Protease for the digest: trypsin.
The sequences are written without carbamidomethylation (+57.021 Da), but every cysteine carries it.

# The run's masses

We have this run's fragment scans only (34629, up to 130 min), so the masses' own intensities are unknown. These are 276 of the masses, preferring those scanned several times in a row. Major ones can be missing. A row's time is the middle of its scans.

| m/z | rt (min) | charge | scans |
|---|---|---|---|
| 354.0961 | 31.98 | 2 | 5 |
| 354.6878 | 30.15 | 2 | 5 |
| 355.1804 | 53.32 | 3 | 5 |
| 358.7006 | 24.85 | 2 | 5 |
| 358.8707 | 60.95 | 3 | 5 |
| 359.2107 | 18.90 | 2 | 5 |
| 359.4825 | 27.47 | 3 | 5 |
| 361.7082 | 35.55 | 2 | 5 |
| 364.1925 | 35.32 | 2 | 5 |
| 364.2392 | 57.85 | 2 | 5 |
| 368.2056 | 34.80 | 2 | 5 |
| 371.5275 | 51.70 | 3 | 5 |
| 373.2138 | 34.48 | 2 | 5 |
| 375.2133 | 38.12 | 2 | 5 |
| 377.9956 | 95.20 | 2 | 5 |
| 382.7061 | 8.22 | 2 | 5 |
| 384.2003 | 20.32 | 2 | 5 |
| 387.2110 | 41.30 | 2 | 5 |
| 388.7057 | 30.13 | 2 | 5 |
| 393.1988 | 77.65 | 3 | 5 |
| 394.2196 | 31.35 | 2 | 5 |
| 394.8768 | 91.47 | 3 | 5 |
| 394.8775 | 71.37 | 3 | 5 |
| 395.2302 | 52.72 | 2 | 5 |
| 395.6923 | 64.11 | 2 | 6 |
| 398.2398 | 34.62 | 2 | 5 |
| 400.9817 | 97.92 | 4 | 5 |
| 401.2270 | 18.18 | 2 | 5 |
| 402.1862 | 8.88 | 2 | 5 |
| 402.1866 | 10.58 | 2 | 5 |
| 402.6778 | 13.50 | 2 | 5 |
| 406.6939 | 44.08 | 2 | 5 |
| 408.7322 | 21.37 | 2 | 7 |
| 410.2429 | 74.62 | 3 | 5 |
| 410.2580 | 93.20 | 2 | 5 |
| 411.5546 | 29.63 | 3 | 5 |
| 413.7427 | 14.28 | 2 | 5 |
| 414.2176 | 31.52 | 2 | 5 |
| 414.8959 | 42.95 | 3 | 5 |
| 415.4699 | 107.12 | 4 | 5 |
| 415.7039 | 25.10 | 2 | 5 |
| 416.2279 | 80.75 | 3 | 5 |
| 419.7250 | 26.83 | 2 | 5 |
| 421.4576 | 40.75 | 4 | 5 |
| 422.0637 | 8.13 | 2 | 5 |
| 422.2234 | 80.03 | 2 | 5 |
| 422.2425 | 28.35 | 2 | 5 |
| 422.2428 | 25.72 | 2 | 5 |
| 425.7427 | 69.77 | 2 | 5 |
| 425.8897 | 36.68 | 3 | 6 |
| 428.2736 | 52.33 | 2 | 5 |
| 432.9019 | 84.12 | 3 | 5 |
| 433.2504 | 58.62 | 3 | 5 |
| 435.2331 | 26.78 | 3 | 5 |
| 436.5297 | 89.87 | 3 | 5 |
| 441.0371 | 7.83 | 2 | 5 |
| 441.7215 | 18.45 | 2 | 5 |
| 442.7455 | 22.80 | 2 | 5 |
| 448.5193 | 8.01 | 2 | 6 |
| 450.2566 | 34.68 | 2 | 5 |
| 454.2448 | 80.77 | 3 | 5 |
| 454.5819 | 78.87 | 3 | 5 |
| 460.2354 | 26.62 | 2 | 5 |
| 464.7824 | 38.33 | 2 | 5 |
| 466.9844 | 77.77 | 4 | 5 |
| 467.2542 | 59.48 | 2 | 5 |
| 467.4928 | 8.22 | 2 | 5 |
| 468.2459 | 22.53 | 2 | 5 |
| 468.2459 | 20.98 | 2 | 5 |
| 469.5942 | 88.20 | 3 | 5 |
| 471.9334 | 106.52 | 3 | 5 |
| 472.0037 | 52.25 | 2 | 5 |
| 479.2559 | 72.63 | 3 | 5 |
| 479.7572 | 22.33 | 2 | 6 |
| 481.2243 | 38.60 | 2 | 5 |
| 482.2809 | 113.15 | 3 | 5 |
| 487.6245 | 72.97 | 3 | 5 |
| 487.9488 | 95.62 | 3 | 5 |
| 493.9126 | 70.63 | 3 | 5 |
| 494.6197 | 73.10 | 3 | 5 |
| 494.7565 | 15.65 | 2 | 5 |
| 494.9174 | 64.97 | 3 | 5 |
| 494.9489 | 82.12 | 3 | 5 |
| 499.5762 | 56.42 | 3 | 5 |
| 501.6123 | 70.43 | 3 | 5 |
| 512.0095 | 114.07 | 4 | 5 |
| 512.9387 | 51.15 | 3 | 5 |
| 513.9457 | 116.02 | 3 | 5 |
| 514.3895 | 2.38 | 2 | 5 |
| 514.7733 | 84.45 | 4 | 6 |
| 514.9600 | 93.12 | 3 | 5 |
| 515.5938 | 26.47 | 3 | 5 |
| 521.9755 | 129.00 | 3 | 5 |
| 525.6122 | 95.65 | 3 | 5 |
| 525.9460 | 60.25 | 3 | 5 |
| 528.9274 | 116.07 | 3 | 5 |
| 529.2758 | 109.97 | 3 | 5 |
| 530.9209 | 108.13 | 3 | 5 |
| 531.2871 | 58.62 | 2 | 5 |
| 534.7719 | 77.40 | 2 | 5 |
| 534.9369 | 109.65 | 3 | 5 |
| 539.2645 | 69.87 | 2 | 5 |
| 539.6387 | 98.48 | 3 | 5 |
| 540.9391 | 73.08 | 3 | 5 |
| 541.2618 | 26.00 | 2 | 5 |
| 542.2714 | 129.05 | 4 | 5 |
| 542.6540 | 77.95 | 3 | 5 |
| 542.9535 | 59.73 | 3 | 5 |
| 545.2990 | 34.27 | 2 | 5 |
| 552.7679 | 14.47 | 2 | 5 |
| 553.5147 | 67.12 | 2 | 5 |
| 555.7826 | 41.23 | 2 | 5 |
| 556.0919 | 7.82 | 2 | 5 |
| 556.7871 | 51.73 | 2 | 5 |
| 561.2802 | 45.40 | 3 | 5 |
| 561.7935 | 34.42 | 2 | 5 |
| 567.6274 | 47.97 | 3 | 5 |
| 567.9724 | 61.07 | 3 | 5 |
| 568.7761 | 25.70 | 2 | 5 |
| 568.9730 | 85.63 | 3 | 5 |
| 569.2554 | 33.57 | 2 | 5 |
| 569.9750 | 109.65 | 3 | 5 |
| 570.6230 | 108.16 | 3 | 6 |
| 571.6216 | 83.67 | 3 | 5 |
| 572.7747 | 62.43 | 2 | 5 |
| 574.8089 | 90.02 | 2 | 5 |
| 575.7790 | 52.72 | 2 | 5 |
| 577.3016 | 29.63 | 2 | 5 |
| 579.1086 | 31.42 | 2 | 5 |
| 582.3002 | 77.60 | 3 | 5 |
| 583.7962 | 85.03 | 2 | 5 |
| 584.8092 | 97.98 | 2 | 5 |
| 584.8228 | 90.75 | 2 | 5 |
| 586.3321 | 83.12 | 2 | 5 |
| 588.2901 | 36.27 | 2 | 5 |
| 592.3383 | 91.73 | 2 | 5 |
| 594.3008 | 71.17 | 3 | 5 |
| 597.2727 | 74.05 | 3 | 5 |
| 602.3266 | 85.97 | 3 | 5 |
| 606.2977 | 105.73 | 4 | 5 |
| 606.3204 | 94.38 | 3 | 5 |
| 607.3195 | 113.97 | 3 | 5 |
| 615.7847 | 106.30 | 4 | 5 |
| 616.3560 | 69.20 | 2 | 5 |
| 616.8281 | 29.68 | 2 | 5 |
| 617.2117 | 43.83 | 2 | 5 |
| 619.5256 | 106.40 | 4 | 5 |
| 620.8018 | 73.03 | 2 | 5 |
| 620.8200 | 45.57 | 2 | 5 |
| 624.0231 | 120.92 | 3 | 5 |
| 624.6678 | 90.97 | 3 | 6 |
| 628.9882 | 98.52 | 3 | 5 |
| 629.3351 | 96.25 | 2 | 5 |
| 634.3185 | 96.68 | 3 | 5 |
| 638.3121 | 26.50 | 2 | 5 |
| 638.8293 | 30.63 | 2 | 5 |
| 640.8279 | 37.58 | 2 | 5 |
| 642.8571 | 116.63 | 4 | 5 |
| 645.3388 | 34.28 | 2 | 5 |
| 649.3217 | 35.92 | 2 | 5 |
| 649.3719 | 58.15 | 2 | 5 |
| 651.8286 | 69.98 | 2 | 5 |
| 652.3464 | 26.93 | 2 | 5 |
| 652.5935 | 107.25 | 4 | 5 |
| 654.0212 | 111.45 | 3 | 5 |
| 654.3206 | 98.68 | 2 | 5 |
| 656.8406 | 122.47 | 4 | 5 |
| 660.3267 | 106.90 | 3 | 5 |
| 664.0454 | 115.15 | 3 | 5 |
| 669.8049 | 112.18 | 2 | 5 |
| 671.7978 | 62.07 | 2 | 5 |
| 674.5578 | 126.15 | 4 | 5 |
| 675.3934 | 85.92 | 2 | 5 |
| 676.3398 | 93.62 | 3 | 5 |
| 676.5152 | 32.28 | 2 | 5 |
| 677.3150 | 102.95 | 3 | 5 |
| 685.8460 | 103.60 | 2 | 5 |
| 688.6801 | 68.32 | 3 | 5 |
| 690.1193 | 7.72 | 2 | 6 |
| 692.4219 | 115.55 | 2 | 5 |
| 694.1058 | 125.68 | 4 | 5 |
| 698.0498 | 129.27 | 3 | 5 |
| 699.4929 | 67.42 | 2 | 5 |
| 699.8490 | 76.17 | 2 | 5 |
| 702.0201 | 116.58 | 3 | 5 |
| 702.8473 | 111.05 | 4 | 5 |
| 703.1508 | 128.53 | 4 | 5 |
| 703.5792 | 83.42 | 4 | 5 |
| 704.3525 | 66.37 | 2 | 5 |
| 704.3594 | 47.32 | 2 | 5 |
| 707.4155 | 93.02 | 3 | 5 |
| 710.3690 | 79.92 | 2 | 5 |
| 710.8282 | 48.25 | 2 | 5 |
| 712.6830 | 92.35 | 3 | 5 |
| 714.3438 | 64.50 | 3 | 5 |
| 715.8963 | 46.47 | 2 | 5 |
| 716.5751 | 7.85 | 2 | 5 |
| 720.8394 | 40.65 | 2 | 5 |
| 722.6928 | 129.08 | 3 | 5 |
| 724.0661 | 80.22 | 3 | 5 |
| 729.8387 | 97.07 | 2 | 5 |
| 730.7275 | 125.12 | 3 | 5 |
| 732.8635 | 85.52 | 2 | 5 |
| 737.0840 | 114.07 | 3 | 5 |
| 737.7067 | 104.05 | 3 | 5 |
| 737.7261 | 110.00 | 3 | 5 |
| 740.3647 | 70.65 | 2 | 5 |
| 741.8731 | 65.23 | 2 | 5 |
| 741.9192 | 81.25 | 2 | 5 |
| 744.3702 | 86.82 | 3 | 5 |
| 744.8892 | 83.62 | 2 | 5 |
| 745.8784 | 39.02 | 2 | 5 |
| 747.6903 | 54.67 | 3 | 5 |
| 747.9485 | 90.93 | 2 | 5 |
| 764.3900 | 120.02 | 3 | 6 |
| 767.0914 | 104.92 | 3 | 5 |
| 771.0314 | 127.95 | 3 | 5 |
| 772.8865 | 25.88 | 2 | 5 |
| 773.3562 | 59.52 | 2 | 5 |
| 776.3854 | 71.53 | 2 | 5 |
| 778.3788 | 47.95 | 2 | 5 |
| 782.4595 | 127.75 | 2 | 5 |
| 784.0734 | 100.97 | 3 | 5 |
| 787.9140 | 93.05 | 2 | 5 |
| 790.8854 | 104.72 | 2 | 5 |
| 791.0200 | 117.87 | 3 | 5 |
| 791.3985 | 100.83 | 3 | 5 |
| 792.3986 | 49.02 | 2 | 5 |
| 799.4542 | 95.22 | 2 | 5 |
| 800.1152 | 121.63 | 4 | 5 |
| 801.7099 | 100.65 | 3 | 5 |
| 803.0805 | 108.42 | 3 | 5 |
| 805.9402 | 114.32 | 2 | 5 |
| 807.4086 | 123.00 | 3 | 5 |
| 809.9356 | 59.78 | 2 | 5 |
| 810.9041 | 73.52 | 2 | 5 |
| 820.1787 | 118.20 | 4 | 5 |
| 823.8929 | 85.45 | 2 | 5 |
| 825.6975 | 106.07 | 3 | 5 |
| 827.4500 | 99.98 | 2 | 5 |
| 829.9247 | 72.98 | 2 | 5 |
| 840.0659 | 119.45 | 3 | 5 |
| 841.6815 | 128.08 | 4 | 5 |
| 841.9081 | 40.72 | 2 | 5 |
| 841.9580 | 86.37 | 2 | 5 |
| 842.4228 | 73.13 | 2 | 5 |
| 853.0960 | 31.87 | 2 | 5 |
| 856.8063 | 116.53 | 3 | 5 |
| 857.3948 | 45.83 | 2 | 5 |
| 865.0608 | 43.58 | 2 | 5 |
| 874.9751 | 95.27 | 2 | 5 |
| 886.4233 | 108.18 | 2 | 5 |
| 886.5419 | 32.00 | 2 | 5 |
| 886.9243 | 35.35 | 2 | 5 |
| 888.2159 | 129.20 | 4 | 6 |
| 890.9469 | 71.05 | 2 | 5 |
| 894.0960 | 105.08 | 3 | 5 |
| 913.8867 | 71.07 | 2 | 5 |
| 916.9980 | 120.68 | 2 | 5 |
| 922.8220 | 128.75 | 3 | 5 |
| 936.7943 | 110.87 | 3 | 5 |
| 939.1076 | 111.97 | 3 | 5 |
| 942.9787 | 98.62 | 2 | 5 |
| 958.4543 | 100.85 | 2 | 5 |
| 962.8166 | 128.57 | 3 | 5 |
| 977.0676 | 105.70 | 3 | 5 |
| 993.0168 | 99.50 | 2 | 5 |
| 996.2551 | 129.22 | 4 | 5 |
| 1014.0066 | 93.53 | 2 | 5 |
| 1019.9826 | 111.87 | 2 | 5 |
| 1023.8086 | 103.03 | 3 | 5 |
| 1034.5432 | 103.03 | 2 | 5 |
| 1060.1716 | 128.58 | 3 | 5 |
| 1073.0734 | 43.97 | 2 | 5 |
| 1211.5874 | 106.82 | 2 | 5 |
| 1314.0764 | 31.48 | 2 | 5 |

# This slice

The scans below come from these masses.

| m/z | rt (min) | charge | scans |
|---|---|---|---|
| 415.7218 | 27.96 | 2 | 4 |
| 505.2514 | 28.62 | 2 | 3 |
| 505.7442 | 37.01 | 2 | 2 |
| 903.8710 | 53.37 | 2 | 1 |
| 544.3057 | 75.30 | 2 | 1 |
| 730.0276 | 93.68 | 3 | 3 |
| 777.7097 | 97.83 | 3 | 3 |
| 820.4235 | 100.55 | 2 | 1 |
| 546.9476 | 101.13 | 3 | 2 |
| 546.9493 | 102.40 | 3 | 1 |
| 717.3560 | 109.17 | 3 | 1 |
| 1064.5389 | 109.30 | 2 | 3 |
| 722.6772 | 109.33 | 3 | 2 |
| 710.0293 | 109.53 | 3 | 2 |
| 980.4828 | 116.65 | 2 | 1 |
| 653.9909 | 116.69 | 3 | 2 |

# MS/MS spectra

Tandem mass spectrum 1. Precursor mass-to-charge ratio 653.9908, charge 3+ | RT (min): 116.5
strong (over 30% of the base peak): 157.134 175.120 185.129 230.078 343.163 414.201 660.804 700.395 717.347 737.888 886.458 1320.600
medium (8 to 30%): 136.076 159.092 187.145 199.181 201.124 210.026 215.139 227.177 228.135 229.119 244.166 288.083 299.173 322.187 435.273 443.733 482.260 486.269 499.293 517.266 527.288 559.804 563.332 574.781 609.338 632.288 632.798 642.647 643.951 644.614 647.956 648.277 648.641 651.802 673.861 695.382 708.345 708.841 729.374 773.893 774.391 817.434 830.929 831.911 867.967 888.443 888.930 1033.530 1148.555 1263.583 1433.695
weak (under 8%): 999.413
Hits: {"ALNDIIGDDFGEHQIFR": "99%"}
Fragment assignments: 175.120: y1 | 322.187: y2 | 435.273: y3 | 563.332: y4 | 700.395: y5 | 886.458: y7 | 443.733: y7(2+) | 1033.530: y8 | 517.266: y8(2+) | 1148.555: y9 | 574.781: y9(2+) | 1263.583: y10 | 632.288: y10(2+) | 1320.600: y11 | 660.804: y11(2+) | 1433.695: y12 | 717.347: y12(2+) | 773.893: y13(2+) | 185.129: b2 | 299.173: b3 | 414.201: b4 | 527.288: b5 | 651.802: y11-H2O(2+) | 708.345: y12-H2O(2+) | 708.841: y12-NH3(2+) | 157.134: a2 | 499.293: a5 | 199.181: internal-II-CO | 201.124: internal-DI-CO | 227.177: internal-II | 228.135: internal-LN | 229.119: internal-DI | 230.078: internal-ND | 288.083: internal-GDD | 343.163: internal-LND | 774.391: y13(2+) isotope

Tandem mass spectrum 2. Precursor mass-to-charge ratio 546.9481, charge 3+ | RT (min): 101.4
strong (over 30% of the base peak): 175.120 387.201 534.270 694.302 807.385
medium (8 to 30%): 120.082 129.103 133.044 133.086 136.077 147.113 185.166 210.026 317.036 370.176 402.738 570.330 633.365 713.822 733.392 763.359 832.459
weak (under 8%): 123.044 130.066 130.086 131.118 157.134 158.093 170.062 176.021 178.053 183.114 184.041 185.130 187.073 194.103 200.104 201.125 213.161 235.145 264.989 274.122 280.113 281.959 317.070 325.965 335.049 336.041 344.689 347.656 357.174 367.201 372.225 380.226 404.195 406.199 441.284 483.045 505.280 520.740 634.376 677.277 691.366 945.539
Hits: {"AQKLEYVICFPDR": "99%"}
Fragment assignments: 175.120: y1 | 387.201: y3 | 194.103: y3(2+) | 534.270: y4 | 694.302: y5 | 347.656: y5(2+) | 807.385: y6 | 404.195: y6(2+) | 200.104: b2 | 441.284: b4 | 570.330: b5 | 733.392: b6 | 367.201: b6(2+) | 832.459: b7 | 945.539: b8 | 158.093: y1-NH3 | 370.176: y3-NH3 | 677.277: y5-NH3 | 185.166: internal-VI-CO | 213.161: internal-VI | 274.122: internal-IC | 406.199: internal-LEY | 120.082: immonium F | 133.044: immonium C(cam) | 136.077: immonium Y

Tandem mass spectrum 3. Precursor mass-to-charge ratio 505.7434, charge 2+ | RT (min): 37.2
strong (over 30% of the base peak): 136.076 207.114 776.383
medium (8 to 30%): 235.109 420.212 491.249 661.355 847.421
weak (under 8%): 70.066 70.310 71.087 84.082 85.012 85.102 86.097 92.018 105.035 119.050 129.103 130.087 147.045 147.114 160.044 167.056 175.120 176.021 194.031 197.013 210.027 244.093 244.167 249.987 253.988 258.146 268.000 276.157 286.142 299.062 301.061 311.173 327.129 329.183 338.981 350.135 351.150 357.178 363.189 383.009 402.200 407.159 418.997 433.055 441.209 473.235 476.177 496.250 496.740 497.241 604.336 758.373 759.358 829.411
Hits: {"YAN[Deamidated]GIAGSEK": "99%"}
Fragment assignments: 147.114: y1 | 276.157: y2 | 363.189: y3 | 420.212: y4 | 491.249: y5 | 604.336: y6 | 661.355: y7 | 776.383: y8 | 847.421: y9 | 235.109: b2 | 350.135: b3 | 407.159: b4 | 129.103: y1-H2O | 130.087: y1-NH3 | 258.146: y2-H2O | 402.200: y4-H2O | 473.235: y5-H2O | 758.373: y8-H2O | 759.358: y8-NH3 | 829.411: y9-H2O | 207.114: a2 | 496.740: prec-H2O(2+) | 244.093: internal-AN[Deamidated]G | 286.142: internal-N[Deamidated]GI | 329.183: internal-IAGS | 357.178: internal-AN[Deamidated]GI | 84.082: immonium K-NH3 | 86.097: immonium L/I | 136.076: immonium Y

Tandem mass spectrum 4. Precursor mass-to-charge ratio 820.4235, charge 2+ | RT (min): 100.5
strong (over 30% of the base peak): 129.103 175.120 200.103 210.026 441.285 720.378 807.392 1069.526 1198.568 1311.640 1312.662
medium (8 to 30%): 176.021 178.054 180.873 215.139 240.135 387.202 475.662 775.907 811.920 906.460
Hits: {"AQKLEYVICFPDR isolated at M+1": "99%"}
Fragment assignments: 175.120: y1 | 387.202: y3 | 807.392: y6 | 906.460: y7 | 1069.526: y8 | 1198.568: y9 | 1311.640: y10 | 720.378: y11(2+) | 200.103: b2 | 441.285: b4

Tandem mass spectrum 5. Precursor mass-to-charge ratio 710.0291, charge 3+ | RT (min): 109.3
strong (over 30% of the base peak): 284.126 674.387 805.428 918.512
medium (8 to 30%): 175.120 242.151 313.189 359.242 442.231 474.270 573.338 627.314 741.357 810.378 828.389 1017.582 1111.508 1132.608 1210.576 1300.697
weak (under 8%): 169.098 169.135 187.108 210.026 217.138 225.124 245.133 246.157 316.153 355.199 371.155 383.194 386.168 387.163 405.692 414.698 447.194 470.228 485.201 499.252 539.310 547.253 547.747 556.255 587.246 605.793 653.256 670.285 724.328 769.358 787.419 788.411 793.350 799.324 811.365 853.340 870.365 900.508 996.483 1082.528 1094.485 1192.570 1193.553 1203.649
Hits: {"IQAEGQNSPADVIMTVDIAR": "99%"}
Fragment assignments: 175.120: y1 | 246.157: y2 | 359.242: y3 | 474.270: y4 | 573.338: y5 | 674.387: y6 | 805.428: y7 | 918.512: y8 | 1017.582: y9 | 1132.608: y10 | 1203.649: y11 | 1300.697: y12 | 242.151: b2 | 313.189: b3 | 442.231: b4 | 499.252: b5 | 627.314: b6 | 741.357: b7 | 828.389: b8 | 996.483: b10 | 1111.508: b11 | 1210.576: b12 | 787.419: y7-H2O | 900.508: y8-H2O | 225.124: b2-NH3 | 724.328: b7-NH3 | 810.378: b8-H2O | 811.365: b8-NH3 | 1094.485: b11-NH3 | 1192.570: b12-H2O | 1193.553: b12-NH3 | 169.098: internal-PA | 217.138: internal-IM-CO | 245.133: internal-IM | 284.126: internal-PAD | 316.153: internal-TVD | 371.155: internal-SPAD | 383.194: internal-PADV | 386.168: internal-QAEG | 387.163: internal-GQNS | 447.194: internal-MTVD

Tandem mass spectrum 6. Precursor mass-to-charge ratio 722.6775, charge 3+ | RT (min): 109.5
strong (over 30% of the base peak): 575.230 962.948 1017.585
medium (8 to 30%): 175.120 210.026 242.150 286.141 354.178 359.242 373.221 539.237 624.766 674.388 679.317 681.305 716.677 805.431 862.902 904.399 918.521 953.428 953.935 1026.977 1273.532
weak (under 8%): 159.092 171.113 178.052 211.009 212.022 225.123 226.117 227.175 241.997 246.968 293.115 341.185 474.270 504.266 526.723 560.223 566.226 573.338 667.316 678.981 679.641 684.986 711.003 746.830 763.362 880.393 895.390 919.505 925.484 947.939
Relative to scan 5, this peptide measures about 37.95 Da heavier. Recurring here: scan 5's y1, y3, y4, y5, y6, y7, y8 and y9.
Hits: {"IQAEGQNSPADVIMTVDIAR + a calcium ion in place of two protons (+37.947 Da) (site open)": "90%"}
Fragment assignments: 175.120: y1 | 359.242: y3 | 474.270: y4 | 573.338: y5 | 674.388: y6 | 805.431: y7 | 918.521: y8 | 1017.585: y9 | 862.902: y16(2+) | 962.948: y18(2+) | 1026.977: y19(2+) | 684.986: y19(3+) | 242.150: b2 | 953.935: y18-H2O(2+) | 225.123: b2-NH3 | 716.677: prec-H2O(3+)

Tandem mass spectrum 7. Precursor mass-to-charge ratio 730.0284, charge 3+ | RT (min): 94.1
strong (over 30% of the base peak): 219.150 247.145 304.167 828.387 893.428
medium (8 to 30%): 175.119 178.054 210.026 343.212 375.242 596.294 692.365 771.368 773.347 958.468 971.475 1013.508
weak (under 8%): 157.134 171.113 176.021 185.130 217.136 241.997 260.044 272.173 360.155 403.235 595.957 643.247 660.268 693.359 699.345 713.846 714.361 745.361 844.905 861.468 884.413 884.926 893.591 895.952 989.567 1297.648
Hits: {"FVGVPFDEGNIGKPGSEDAPR": "99%"}
Fragment assignments: 175.119: y1 | 272.173: y2 | 343.212: y3 | 828.387: y8 | 1013.508: y10 | 1297.648: y13 | 713.846: y14(2+) | 771.368: y15(2+) | 844.905: y16(2+) | 893.428: y17(2+) | 971.475: y19(2+) | 247.145: b2 | 304.167: b3 | 403.235: b4 | 884.413: y17-H2O(2+) | 219.150: a2 | 375.242: a4 | 171.113: internal-IG | 360.155: internal-PFD | 660.268: internal-PFDEGN

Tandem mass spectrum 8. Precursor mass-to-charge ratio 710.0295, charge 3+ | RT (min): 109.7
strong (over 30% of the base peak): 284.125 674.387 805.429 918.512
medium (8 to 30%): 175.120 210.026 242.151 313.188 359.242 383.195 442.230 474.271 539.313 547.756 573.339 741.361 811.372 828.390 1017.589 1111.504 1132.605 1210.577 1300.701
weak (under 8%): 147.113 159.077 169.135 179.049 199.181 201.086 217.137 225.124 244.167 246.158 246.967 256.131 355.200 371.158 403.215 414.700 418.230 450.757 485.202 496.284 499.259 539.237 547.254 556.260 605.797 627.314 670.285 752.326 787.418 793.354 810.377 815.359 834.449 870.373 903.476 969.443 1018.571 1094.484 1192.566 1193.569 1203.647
The same precursor as scan 5 and at about the same time. Recurring here: scan 5's y5, y6, y7, y8, y9, y10, y11 and y12.
Hits: {"IQAEGQNSPADVIMTVDIAR": "99%"}
Fragment assignments: 175.120: y1 | 246.158: y2 | 359.242: y3 | 474.271: y4 | 573.339: y5 | 674.387: y6 | 805.429: y7 | 403.215: y7(2+) | 918.512: y8 | 1017.589: y9 | 1132.605: y10 | 1203.647: y11 | 1300.701: y12 | 242.151: b2 | 313.188: b3 | 442.230: b4 | 499.259: b5 | 627.314: b6 | 741.361: b7 | 828.390: b8 | 1111.504: b11 | 1210.577: b12 | 787.418: y7-H2O | 450.757: y8-H2O(2+) | 225.124: b2-NH3 | 810.377: b8-H2O | 811.372: b8-NH3 | 1094.484: b11-NH3 | 1192.566: b12-H2O | 201.086: internal-AE | 256.131: internal-SPA | 284.125: internal-PAD | 371.158: internal-SPAD | 383.195: internal-PADV

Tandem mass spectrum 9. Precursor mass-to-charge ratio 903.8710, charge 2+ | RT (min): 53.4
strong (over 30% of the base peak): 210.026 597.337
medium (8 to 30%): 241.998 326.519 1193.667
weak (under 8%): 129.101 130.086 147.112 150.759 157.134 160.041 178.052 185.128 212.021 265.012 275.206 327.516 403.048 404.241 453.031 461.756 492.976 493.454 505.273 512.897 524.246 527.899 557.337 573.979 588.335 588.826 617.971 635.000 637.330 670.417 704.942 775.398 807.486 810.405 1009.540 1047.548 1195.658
Hits: no reliable match

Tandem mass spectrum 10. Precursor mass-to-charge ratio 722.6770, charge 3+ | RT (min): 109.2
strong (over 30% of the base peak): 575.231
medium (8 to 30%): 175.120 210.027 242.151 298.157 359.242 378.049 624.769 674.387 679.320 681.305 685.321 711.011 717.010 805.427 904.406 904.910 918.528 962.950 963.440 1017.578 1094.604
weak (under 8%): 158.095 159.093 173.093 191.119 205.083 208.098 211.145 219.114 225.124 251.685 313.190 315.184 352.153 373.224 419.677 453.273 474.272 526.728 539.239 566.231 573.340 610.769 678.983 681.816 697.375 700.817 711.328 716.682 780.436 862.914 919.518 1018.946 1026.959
Same precursor as scan 6 and at about the same time. Shared peaks include scan 6's y4, y5, y6, y7, y8, y9, y16(2+) and y18(2+).
Hits: {"IQAEGQNSPADVIMTVDIAR and a calcium ion in place of two protons (+37.947 Da), position not fixed by the fragments": "90%"}
Fragment assignments: 175.120: y1 | 359.242: y3 | 474.272: y4 | 573.340: y5 | 674.387: y6 | 805.427: y7 | 918.528: y8 | 1017.578: y9 | 862.914: y16(2+) | 962.950: y18(2+) | 242.151: b2 | 313.190: b3 | 158.095: y1-NH3 | 225.124: b2-NH3 | 716.682: prec-H2O(3+) | 717.010: prec-NH3(3+)

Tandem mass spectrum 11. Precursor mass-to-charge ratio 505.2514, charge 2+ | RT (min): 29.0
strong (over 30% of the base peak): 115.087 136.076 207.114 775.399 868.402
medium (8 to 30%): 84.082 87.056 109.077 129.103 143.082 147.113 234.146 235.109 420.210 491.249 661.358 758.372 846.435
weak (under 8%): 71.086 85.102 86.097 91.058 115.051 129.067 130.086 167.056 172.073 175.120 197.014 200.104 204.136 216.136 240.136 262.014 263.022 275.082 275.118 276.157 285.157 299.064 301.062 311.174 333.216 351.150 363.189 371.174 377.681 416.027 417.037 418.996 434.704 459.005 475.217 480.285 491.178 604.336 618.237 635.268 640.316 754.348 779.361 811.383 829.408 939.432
Compared with scan 3, the neutral mass is about 0.98 Da lighter. Shared peaks include that scan's b2, y1, y2, y3, y4, y5, y6 and y7. Shifted by that mass: that scan's y8 to 775.399, y9 to 846.435.
Hits: {"YANGIAGSEK": "99%"}
Fragment assignments: 147.113: y1 | 276.157: y2 | 363.189: y3 | 420.210: y4 | 491.249: y5 | 604.336: y6 | 661.358: y7 | 775.399: y8 | 846.435: y9 | 235.109: b2 | 129.103: y1-H2O | 130.086: y1-NH3 | 758.372: y8-NH3 | 829.408: y9-NH3 | 207.114: a2 | 129.067: internal-AG | 172.073: internal-NG | 285.157: internal-NGI | 84.082: immonium K-NH3 | 86.097: immonium L/I | 87.056: immonium N | 136.076: immonium Y
Likely interfering peptide: AAGGNCFVSK, charge 2, m/z 505.74; its peaks: 143.082: b2 | 200.104: b3 | 234.146: y2 | 333.216: y3 | 480.285: y4 | 640.316: y5 | 811.383: y7 | 868.402: y8

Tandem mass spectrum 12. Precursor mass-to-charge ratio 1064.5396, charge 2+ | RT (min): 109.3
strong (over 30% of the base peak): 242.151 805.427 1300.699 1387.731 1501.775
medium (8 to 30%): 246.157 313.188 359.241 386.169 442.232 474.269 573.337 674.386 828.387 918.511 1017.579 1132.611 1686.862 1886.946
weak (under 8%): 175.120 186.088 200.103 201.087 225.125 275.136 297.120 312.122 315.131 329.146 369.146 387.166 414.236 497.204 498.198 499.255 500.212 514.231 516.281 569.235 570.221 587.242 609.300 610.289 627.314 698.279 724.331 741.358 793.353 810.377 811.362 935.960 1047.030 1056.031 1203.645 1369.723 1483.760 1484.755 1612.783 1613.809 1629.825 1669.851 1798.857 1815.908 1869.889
Same neutral mass as scan 5, in a different charge state and at about the same time. The peaks in common include scan 5's y5, y6, y7, y8, y9, y10, y11 and y12.
Hits: {"IQAEGQNSPADVIMTVDIAR": "99%"}
Fragment assignments: 175.120: y1 | 246.157: y2 | 359.241: y3 | 474.269: y4 | 573.337: y5 | 674.386: y6 | 805.427: y7 | 918.511: y8 | 1017.579: y9 | 1132.611: y10 | 1203.645: y11 | 1300.699: y12 | 1387.731: y13 | 1501.775: y14 | 1629.825: y15 | 1686.862: y16 | 1815.908: y17 | 1886.946: y18 | 242.151: b2 | 313.188: b3 | 442.232: b4 | 499.255: b5 | 627.314: b6 | 741.358: b7 | 828.387: b8 | 1369.723: y13-H2O | 1483.760: y14-H2O | 1484.755: y14-NH3 | 1798.857: y17-NH3 | 225.125: b2-NH3 | 609.300: b6-H2O | 610.289: b6-NH3 | 724.331: b7-NH3 | 810.377: b8-H2O | 811.362: b8-NH3 | 414.236: a4 | 1056.031: prec-NH3(2+) | 186.088: internal-GQ | 200.103: internal-QA | 201.087: internal-AE | 297.120: internal-EGQ-H2O | 315.131: internal-EGQ | 329.146: internal-QAE | 386.169: internal-QAEG | 387.166: internal-GQNS

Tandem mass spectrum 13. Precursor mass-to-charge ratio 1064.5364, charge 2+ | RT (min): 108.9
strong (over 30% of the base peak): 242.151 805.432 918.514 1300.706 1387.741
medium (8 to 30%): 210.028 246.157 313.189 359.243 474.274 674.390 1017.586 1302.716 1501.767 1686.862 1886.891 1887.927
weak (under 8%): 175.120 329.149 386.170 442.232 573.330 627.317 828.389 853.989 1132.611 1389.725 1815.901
The same precursor as scan 12 and at about the same time. The peaks in common include scan 12's y8, y9, y10, y12, y13, y14, y16 and y17.
Hits: {"IQAEGQNSPADVIMTVDIAR": "99%"}
Fragment assignments: 175.120: y1 | 246.157: y2 | 359.243: y3 | 474.274: y4 | 573.330: y5 | 674.390: y6 | 805.432: y7 | 918.514: y8 | 1017.586: y9 | 1132.611: y10 | 1300.706: y12 | 1387.741: y13 | 1501.767: y14 | 1686.862: y16 | 1815.901: y17 | 242.151: b2 | 313.189: b3 | 442.232: b4 | 627.317: b6 | 828.389: b8 | 329.149: internal-QAE | 386.170: internal-QAEG

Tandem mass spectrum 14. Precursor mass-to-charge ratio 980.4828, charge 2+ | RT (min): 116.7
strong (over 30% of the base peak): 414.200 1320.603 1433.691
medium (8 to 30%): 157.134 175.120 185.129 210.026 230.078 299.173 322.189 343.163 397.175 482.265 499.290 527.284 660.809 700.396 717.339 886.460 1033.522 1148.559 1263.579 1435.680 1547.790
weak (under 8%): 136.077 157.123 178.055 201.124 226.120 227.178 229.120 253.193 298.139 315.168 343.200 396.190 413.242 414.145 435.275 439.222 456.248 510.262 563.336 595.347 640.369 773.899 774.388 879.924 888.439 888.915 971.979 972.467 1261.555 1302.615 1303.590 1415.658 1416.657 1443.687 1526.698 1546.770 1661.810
Same neutral mass as scan 1, at another charge and at about the same time. The peaks in common include that scan's y8, y9, y10, y11, y11(2+), y12, y12(2+) and y13(2+).
Hits: {"ALNDIIGDDFGEHQIFR": "99%"}
Fragment assignments: 175.120: y1 | 322.189: y2 | 435.275: y3 | 563.336: y4 | 700.396: y5 | 886.460: y7 | 1033.522: y8 | 1148.559: y9 | 1263.579: y10 | 1320.603: y11 | 660.809: y11(2+) | 1433.691: y12 | 717.339: y12(2+) | 1546.770: y13 | 773.899: y13(2+) | 1661.810: y14 | 888.439: y15(2+) | 185.129: b2 | 299.173: b3 | 414.200: b4 | 527.284: b5 | 640.369: b6 | 1302.615: y11-H2O | 1303.590: y11-NH3 | 1415.658: y12-H2O | 1416.657: y12-NH3 | 879.924: y15-NH3(2+) | 396.190: b4-H2O | 397.175: b4-NH3 | 510.262: b5-NH3 | 157.134: a2 | 499.290: a5 | 971.979: prec-NH3(2+) | 201.124: internal-DI-CO | 227.178: internal-II | 229.120: internal-DI | 230.078: internal-ND | 343.163: internal-LND | 456.248: internal-LNDI

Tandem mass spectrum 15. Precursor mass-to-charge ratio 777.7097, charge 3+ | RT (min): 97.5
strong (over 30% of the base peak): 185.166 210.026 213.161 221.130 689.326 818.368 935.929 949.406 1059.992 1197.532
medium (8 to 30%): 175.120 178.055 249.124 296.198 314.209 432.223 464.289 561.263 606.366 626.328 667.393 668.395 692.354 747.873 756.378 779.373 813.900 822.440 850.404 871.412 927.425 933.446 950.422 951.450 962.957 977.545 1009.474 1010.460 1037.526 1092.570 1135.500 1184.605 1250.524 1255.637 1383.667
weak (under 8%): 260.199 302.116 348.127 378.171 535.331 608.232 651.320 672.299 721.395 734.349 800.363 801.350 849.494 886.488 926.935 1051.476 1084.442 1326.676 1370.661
Hits: {"LVTFEDDQGAYDQKDAAGFIK": "99%"}
Fragment assignments: 260.199: y2 | 464.289: y4 | 535.331: y5 | 606.366: y6 | 721.395: y7 | 849.494: y8 | 977.545: y9 | 1092.570: y10 | 1255.637: y11 | 1326.676: y12 | 692.354: y13(2+) | 756.378: y14(2+) | 813.900: y15(2+) | 871.412: y16(2+) | 935.929: y17(2+) | 1009.474: y18(2+) | 1059.992: y19(2+) | 213.161: b2 | 314.209: b3 | 747.873: y14-NH3(2+) | 926.935: y17-H2O(2+) | 927.425: y17-NH3(2+) | 1051.476: y19-NH3(2+) | 296.198: b3-H2O | 185.166: a2 | 221.130: internal-TF-CO | 249.124: internal-TF | 378.171: internal-TFE
Likely interfering peptide: IGEVHDGAATMDWMEQEQER, charge 3, m/z 778.00; its peaks: 175.120: y1 | 432.223: y3 | 561.263: y4 | 689.326: y5 | 779.373: b8 | 818.368: y6 | 949.406: y7 | 1197.532: b12 | 1250.524: y9

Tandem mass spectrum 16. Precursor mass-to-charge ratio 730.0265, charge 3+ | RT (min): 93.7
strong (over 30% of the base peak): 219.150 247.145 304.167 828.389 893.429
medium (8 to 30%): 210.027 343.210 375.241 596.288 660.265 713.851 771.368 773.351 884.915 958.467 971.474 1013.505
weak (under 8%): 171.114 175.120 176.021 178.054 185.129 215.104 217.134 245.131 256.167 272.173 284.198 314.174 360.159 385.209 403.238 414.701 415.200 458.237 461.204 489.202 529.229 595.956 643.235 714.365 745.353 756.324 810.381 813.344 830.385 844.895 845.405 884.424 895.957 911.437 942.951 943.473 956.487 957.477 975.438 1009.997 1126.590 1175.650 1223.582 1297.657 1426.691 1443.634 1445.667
The same precursor as scan 7 and at about the same time. Recurring here: that scan's y8, y10, y13, y14(2+), y15(2+), y16(2+), y17(2+) and y19(2+).
Hits: {"FVGVPFDEGNIGKPGSEDAPR": "99%"}
Fragment assignments: 175.120: y1 | 272.173: y2 | 343.210: y3 | 458.237: y4 | 828.389: y8 | 414.701: y8(2+) | 956.487: y9 | 1013.505: y10 | 1126.590: y11 | 1297.657: y13 | 1426.691: y14 | 713.851: y14(2+) | 771.368: y15(2+) | 844.895: y16(2+) | 893.429: y17(2+) | 971.474: y19(2+) | 247.145: b2 | 304.167: b3 | 403.238: b4 | 810.381: y8-H2O | 884.424: y17-H2O(2+) | 884.915: y17-NH3(2+) | 219.150: a2 | 375.241: a4 | 171.114: internal-IG | 217.134: internal-PF-CO | 245.131: internal-PF | 256.167: internal-VGV | 360.159: internal-PFD | 489.202: internal-PFDE | 660.265: internal-PFDEGN

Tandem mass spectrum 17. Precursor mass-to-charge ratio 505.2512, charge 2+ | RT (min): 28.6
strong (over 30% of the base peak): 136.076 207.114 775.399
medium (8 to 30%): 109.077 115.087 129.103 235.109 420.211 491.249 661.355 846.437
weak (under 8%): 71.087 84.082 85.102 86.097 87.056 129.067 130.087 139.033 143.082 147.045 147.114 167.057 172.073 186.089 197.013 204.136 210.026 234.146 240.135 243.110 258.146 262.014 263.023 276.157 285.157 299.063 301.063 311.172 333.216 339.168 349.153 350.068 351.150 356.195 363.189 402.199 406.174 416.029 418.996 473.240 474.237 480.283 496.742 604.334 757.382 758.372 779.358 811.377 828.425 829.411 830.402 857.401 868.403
Same precursor as scan 11 and at about the same time. Shared peaks include that scan's y2, y3, y4, y5, y6, y7, y8 and y9.
Hits: {"YANGIAGSEK": "99%"}
Fragment assignments: 147.114: y1 | 276.157: y2 | 363.189: y3 | 420.211: y4 | 491.249: y5 | 604.334: y6 | 661.355: y7 | 775.399: y8 | 846.437: y9 | 235.109: b2 | 349.153: b3 | 406.174: b4 | 129.103: y1-H2O | 130.087: y1-NH3 | 258.146: y2-H2O | 402.199: y4-H2O | 473.240: y5-H2O | 757.382: y8-H2O | 758.372: y8-NH3 | 828.425: y9-H2O | 829.411: y9-NH3 | 207.114: a2 | 496.742: prec-NH3(2+) | 129.067: internal-AG | 172.073: internal-NG | 186.089: internal-AN | 243.110: internal-ANG | 285.157: internal-NGI | 356.195: internal-ANGI | 84.082: immonium K-NH3 | 86.097: immonium L/I | 87.056: immonium N | 136.076: immonium Y
Likely interfering peptide: AAGGNCFVSK, charge 2, m/z 505.74; its peaks: 143.082: b2 | 234.146: y2 | 333.216: y3 | 480.283: y4 | 811.377: y7 | 868.403: y8

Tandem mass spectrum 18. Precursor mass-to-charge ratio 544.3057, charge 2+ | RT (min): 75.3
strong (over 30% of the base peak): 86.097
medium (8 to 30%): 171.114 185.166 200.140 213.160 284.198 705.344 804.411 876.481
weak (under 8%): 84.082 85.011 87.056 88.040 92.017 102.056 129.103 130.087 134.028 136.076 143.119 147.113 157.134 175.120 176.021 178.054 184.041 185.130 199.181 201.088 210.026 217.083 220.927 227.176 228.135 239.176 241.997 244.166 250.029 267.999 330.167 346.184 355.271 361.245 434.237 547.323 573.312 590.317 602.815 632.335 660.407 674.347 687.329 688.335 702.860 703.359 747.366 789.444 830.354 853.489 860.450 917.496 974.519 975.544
Hits: {"LGLVDGGDTLK": "99%"}
Fragment assignments: 147.113: y1 | 361.245: y3 | 590.317: y6 | 705.344: y7 | 804.411: y8 | 917.496: y9 | 974.519: y10 | 171.114: b2 | 284.198: b3 | 129.103: y1-H2O | 130.087: y1-NH3 | 687.329: y7-H2O | 143.119: a2 | 217.083: internal-DT | 330.167: internal-DTL | 84.082: immonium K-NH3 | 86.097: immonium L/I | 88.040: immonium D
Likely interfering peptide: IVSELISATR, charge 2, m/z 544.82; its peaks: 175.120: y1 | 213.160: b2 | 434.237: y4 | 547.323: y5 | 660.407: y6 | 789.444: y7 | 876.481: y8 | 975.544: y9

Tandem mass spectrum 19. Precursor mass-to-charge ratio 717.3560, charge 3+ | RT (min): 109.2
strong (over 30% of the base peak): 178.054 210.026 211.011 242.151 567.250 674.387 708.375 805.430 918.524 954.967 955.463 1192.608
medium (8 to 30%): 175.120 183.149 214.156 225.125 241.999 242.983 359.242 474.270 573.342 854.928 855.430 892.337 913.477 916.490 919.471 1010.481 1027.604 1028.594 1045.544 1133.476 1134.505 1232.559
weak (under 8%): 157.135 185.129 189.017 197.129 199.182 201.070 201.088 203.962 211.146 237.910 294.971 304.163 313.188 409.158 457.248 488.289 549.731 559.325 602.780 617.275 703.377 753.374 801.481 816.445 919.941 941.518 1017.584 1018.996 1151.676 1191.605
Relative to scan 8, the neutral mass is about 21.98 Da heavier. Recurring here: scan 8's b3, y1, y3, y4, y5, y6, y7 and y9. Shifted by that mass: that scan's b12 to 1232.559.
Hits: {"IQAEGQNSPADVIMTVDIAR and a sodium ion in place of a proton (+21.982 Da), position not fixed by the fragments": "90%"}
Fragment assignments: 175.120: y1 | 359.242: y3 | 474.270: y4 | 573.342: y5 | 674.387: y6 | 805.430: y7 | 1017.584: y9 | 854.928: y16(2+) | 954.967: y18(2+) | 1018.996: y19(2+) | 242.151: b2 | 313.188: b3 | 1232.559: b12 | 457.248: y4-NH3 | 753.374: y14-H2O(2+) | 1010.481: y19-NH3(2+) | 225.125: b2-NH3 | 214.156: a2 | 157.135: internal-IA-CO | 185.129: internal-IA | 201.088: internal-AE | 855.430: y16(2+) isotope | 955.463: y18(2+) isotope

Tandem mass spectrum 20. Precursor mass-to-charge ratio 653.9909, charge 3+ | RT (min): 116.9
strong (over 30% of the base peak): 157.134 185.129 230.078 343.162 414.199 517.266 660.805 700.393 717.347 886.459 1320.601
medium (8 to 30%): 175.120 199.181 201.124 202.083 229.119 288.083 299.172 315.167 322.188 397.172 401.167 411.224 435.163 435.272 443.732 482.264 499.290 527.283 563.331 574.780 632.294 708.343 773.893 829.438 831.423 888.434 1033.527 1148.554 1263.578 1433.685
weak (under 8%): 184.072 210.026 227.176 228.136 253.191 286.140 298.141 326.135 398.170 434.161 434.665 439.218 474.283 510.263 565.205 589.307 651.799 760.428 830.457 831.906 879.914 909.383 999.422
The same neutral mass as scan 14, at another charge and at about the same time. Shared peaks include that scan's y8, y9, y10, y11, y11(2+), y12, y12(2+) and y13(2+).
Hits: {"ALNDIIGDDFGEHQIFR": "99%"}
Fragment assignments: 175.120: y1 | 322.188: y2 | 435.272: y3 | 563.331: y4 | 700.393: y5 | 829.438: y6 | 886.459: y7 | 443.732: y7(2+) | 1033.527: y8 | 517.266: y8(2+) | 1148.554: y9 | 574.780: y9(2+) | 1263.578: y10 | 632.294: y10(2+) | 1320.601: y11 | 660.805: y11(2+) | 1433.685: y12 | 717.347: y12(2+) | 773.893: y13(2+) | 185.129: b2 | 299.172: b3 | 414.199: b4 | 527.283: b5 | 651.799: y11-H2O(2+) | 708.343: y12-H2O(2+) | 879.914: y15-NH3(2+) | 397.172: b4-NH3 | 510.263: b5-NH3 | 157.134: a2 | 499.290: a5 | 199.181: internal-II-CO | 201.124: internal-DI-CO | 202.083: internal-ND-CO | 227.176: internal-II | 228.136: internal-LN | 229.119: internal-DI | 230.078: internal-ND | 286.140: internal-IGD | 288.083: internal-GDD | 343.162: internal-LND | 401.167: internal-IGDD

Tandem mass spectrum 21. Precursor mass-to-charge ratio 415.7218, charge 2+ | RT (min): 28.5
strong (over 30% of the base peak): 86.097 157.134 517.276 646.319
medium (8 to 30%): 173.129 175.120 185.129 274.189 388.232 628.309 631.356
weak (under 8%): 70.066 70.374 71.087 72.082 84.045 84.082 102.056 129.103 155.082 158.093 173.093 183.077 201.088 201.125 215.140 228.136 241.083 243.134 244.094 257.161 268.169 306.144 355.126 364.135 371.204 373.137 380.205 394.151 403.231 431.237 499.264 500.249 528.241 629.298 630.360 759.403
Hits: {"ALEENVR": "99%"}
Fragment assignments: 175.120: y1 | 274.189: y2 | 388.232: y3 | 517.276: y4 | 646.319: y5 | 759.403: y6 | 380.205: y6(2+) | 185.129: b2 | 158.093: y1-NH3 | 257.161: y2-NH3 | 371.204: y3-NH3 | 499.264: y4-H2O | 500.249: y4-NH3 | 628.309: y5-H2O | 629.298: y5-NH3 | 157.134: a2 | 215.140: internal-LE-CO | 243.134: internal-LE | 244.094: internal-EN | 355.126: internal-EEN-H2O | 373.137: internal-EEN | 72.082: immonium V | 84.045: immonium E-H2O | 86.097: immonium L/I | 102.056: immonium E

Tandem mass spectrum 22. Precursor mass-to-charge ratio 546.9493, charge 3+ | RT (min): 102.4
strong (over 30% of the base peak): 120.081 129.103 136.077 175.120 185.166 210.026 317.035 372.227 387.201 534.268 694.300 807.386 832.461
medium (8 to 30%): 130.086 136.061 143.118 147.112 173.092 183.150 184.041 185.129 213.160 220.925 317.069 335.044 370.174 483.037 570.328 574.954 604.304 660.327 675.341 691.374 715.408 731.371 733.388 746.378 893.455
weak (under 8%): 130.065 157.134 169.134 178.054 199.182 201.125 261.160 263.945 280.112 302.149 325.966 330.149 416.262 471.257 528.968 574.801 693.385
Same precursor as scan 2. Recurring here: scan 2's b5, b6, b7, y1, y3, y4, y5 and y6.
Hits: {"AQKLEYVICFPDR": "99%"}
Fragment assignments: 175.120: y1 | 387.201: y3 | 534.268: y4 | 694.300: y5 | 807.386: y6 | 570.328: b5 | 733.388: b6 | 832.461: b7 | 370.174: y3-NH3 | 185.166: internal-VI-CO | 213.160: internal-VI | 120.081: immonium F | 136.077: immonium Y

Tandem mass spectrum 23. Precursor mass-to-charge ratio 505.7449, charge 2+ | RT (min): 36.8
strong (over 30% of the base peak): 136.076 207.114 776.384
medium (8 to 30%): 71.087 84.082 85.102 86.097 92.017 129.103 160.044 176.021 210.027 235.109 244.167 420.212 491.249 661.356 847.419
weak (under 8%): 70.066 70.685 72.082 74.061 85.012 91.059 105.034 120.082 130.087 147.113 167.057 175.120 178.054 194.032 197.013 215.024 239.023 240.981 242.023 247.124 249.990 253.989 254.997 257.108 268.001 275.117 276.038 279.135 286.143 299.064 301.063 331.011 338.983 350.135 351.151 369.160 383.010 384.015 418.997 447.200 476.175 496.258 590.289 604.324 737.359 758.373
The same precursor as scan 3 and at about the same time. Recurring here: that scan's b3, y1, y4, y5, y6, y7, y8 and y9.
Hits: {"YAN[Deamidated]GIAGSEK": "99%"}
Fragment assignments: 147.113: y1 | 420.212: y4 | 491.249: y5 | 604.324: y6 | 661.356: y7 | 776.384: y8 | 847.419: y9 | 235.109: b2 | 350.135: b3 | 129.103: y1-H2O | 130.087: y1-NH3 | 758.373: y8-H2O | 207.114: a2 | 286.143: internal-N[Deamidated]GI | 84.082: immonium K-NH3 | 86.097: immonium L/I | 136.076: immonium Y

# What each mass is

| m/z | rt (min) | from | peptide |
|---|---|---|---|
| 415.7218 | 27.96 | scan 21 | ALEENVR |
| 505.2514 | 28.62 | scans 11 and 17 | YANGIAGSEK |
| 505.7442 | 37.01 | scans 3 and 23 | YAN[Deamidated]GIAGSEK |
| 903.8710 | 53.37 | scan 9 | unknown |
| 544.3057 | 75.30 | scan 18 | LGLVDGGDTLK |
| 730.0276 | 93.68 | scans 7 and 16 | FVGVPFDEGNIGKPGSEDAPR |
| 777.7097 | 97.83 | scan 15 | LVTFEDDQGAYDQKDAAGFIK |
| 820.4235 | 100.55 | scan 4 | AQKLEYVICFPDR isolated at M+1 |
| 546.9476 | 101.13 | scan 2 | AQKLEYVICFPDR |
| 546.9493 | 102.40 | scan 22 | AQKLEYVICFPDR |
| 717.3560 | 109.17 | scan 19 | IQAEGQNSPADVIMTVDIAR and a sodium ion in place of a proton (+21.982 Da), position not fixed by the fragments |
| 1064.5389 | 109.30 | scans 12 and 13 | IQAEGQNSPADVIMTVDIAR |
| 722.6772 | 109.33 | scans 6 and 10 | IQAEGQNSPADVIMTVDIAR, carrying a calcium ion in place of two protons (+37.947 Da) at an undetermined site |
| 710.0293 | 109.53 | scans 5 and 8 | IQAEGQNSPADVIMTVDIAR |
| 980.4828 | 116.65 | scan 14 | ALNDIIGDDFGEHQIFR |
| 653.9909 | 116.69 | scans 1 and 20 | ALNDIIGDDFGEHQIFR |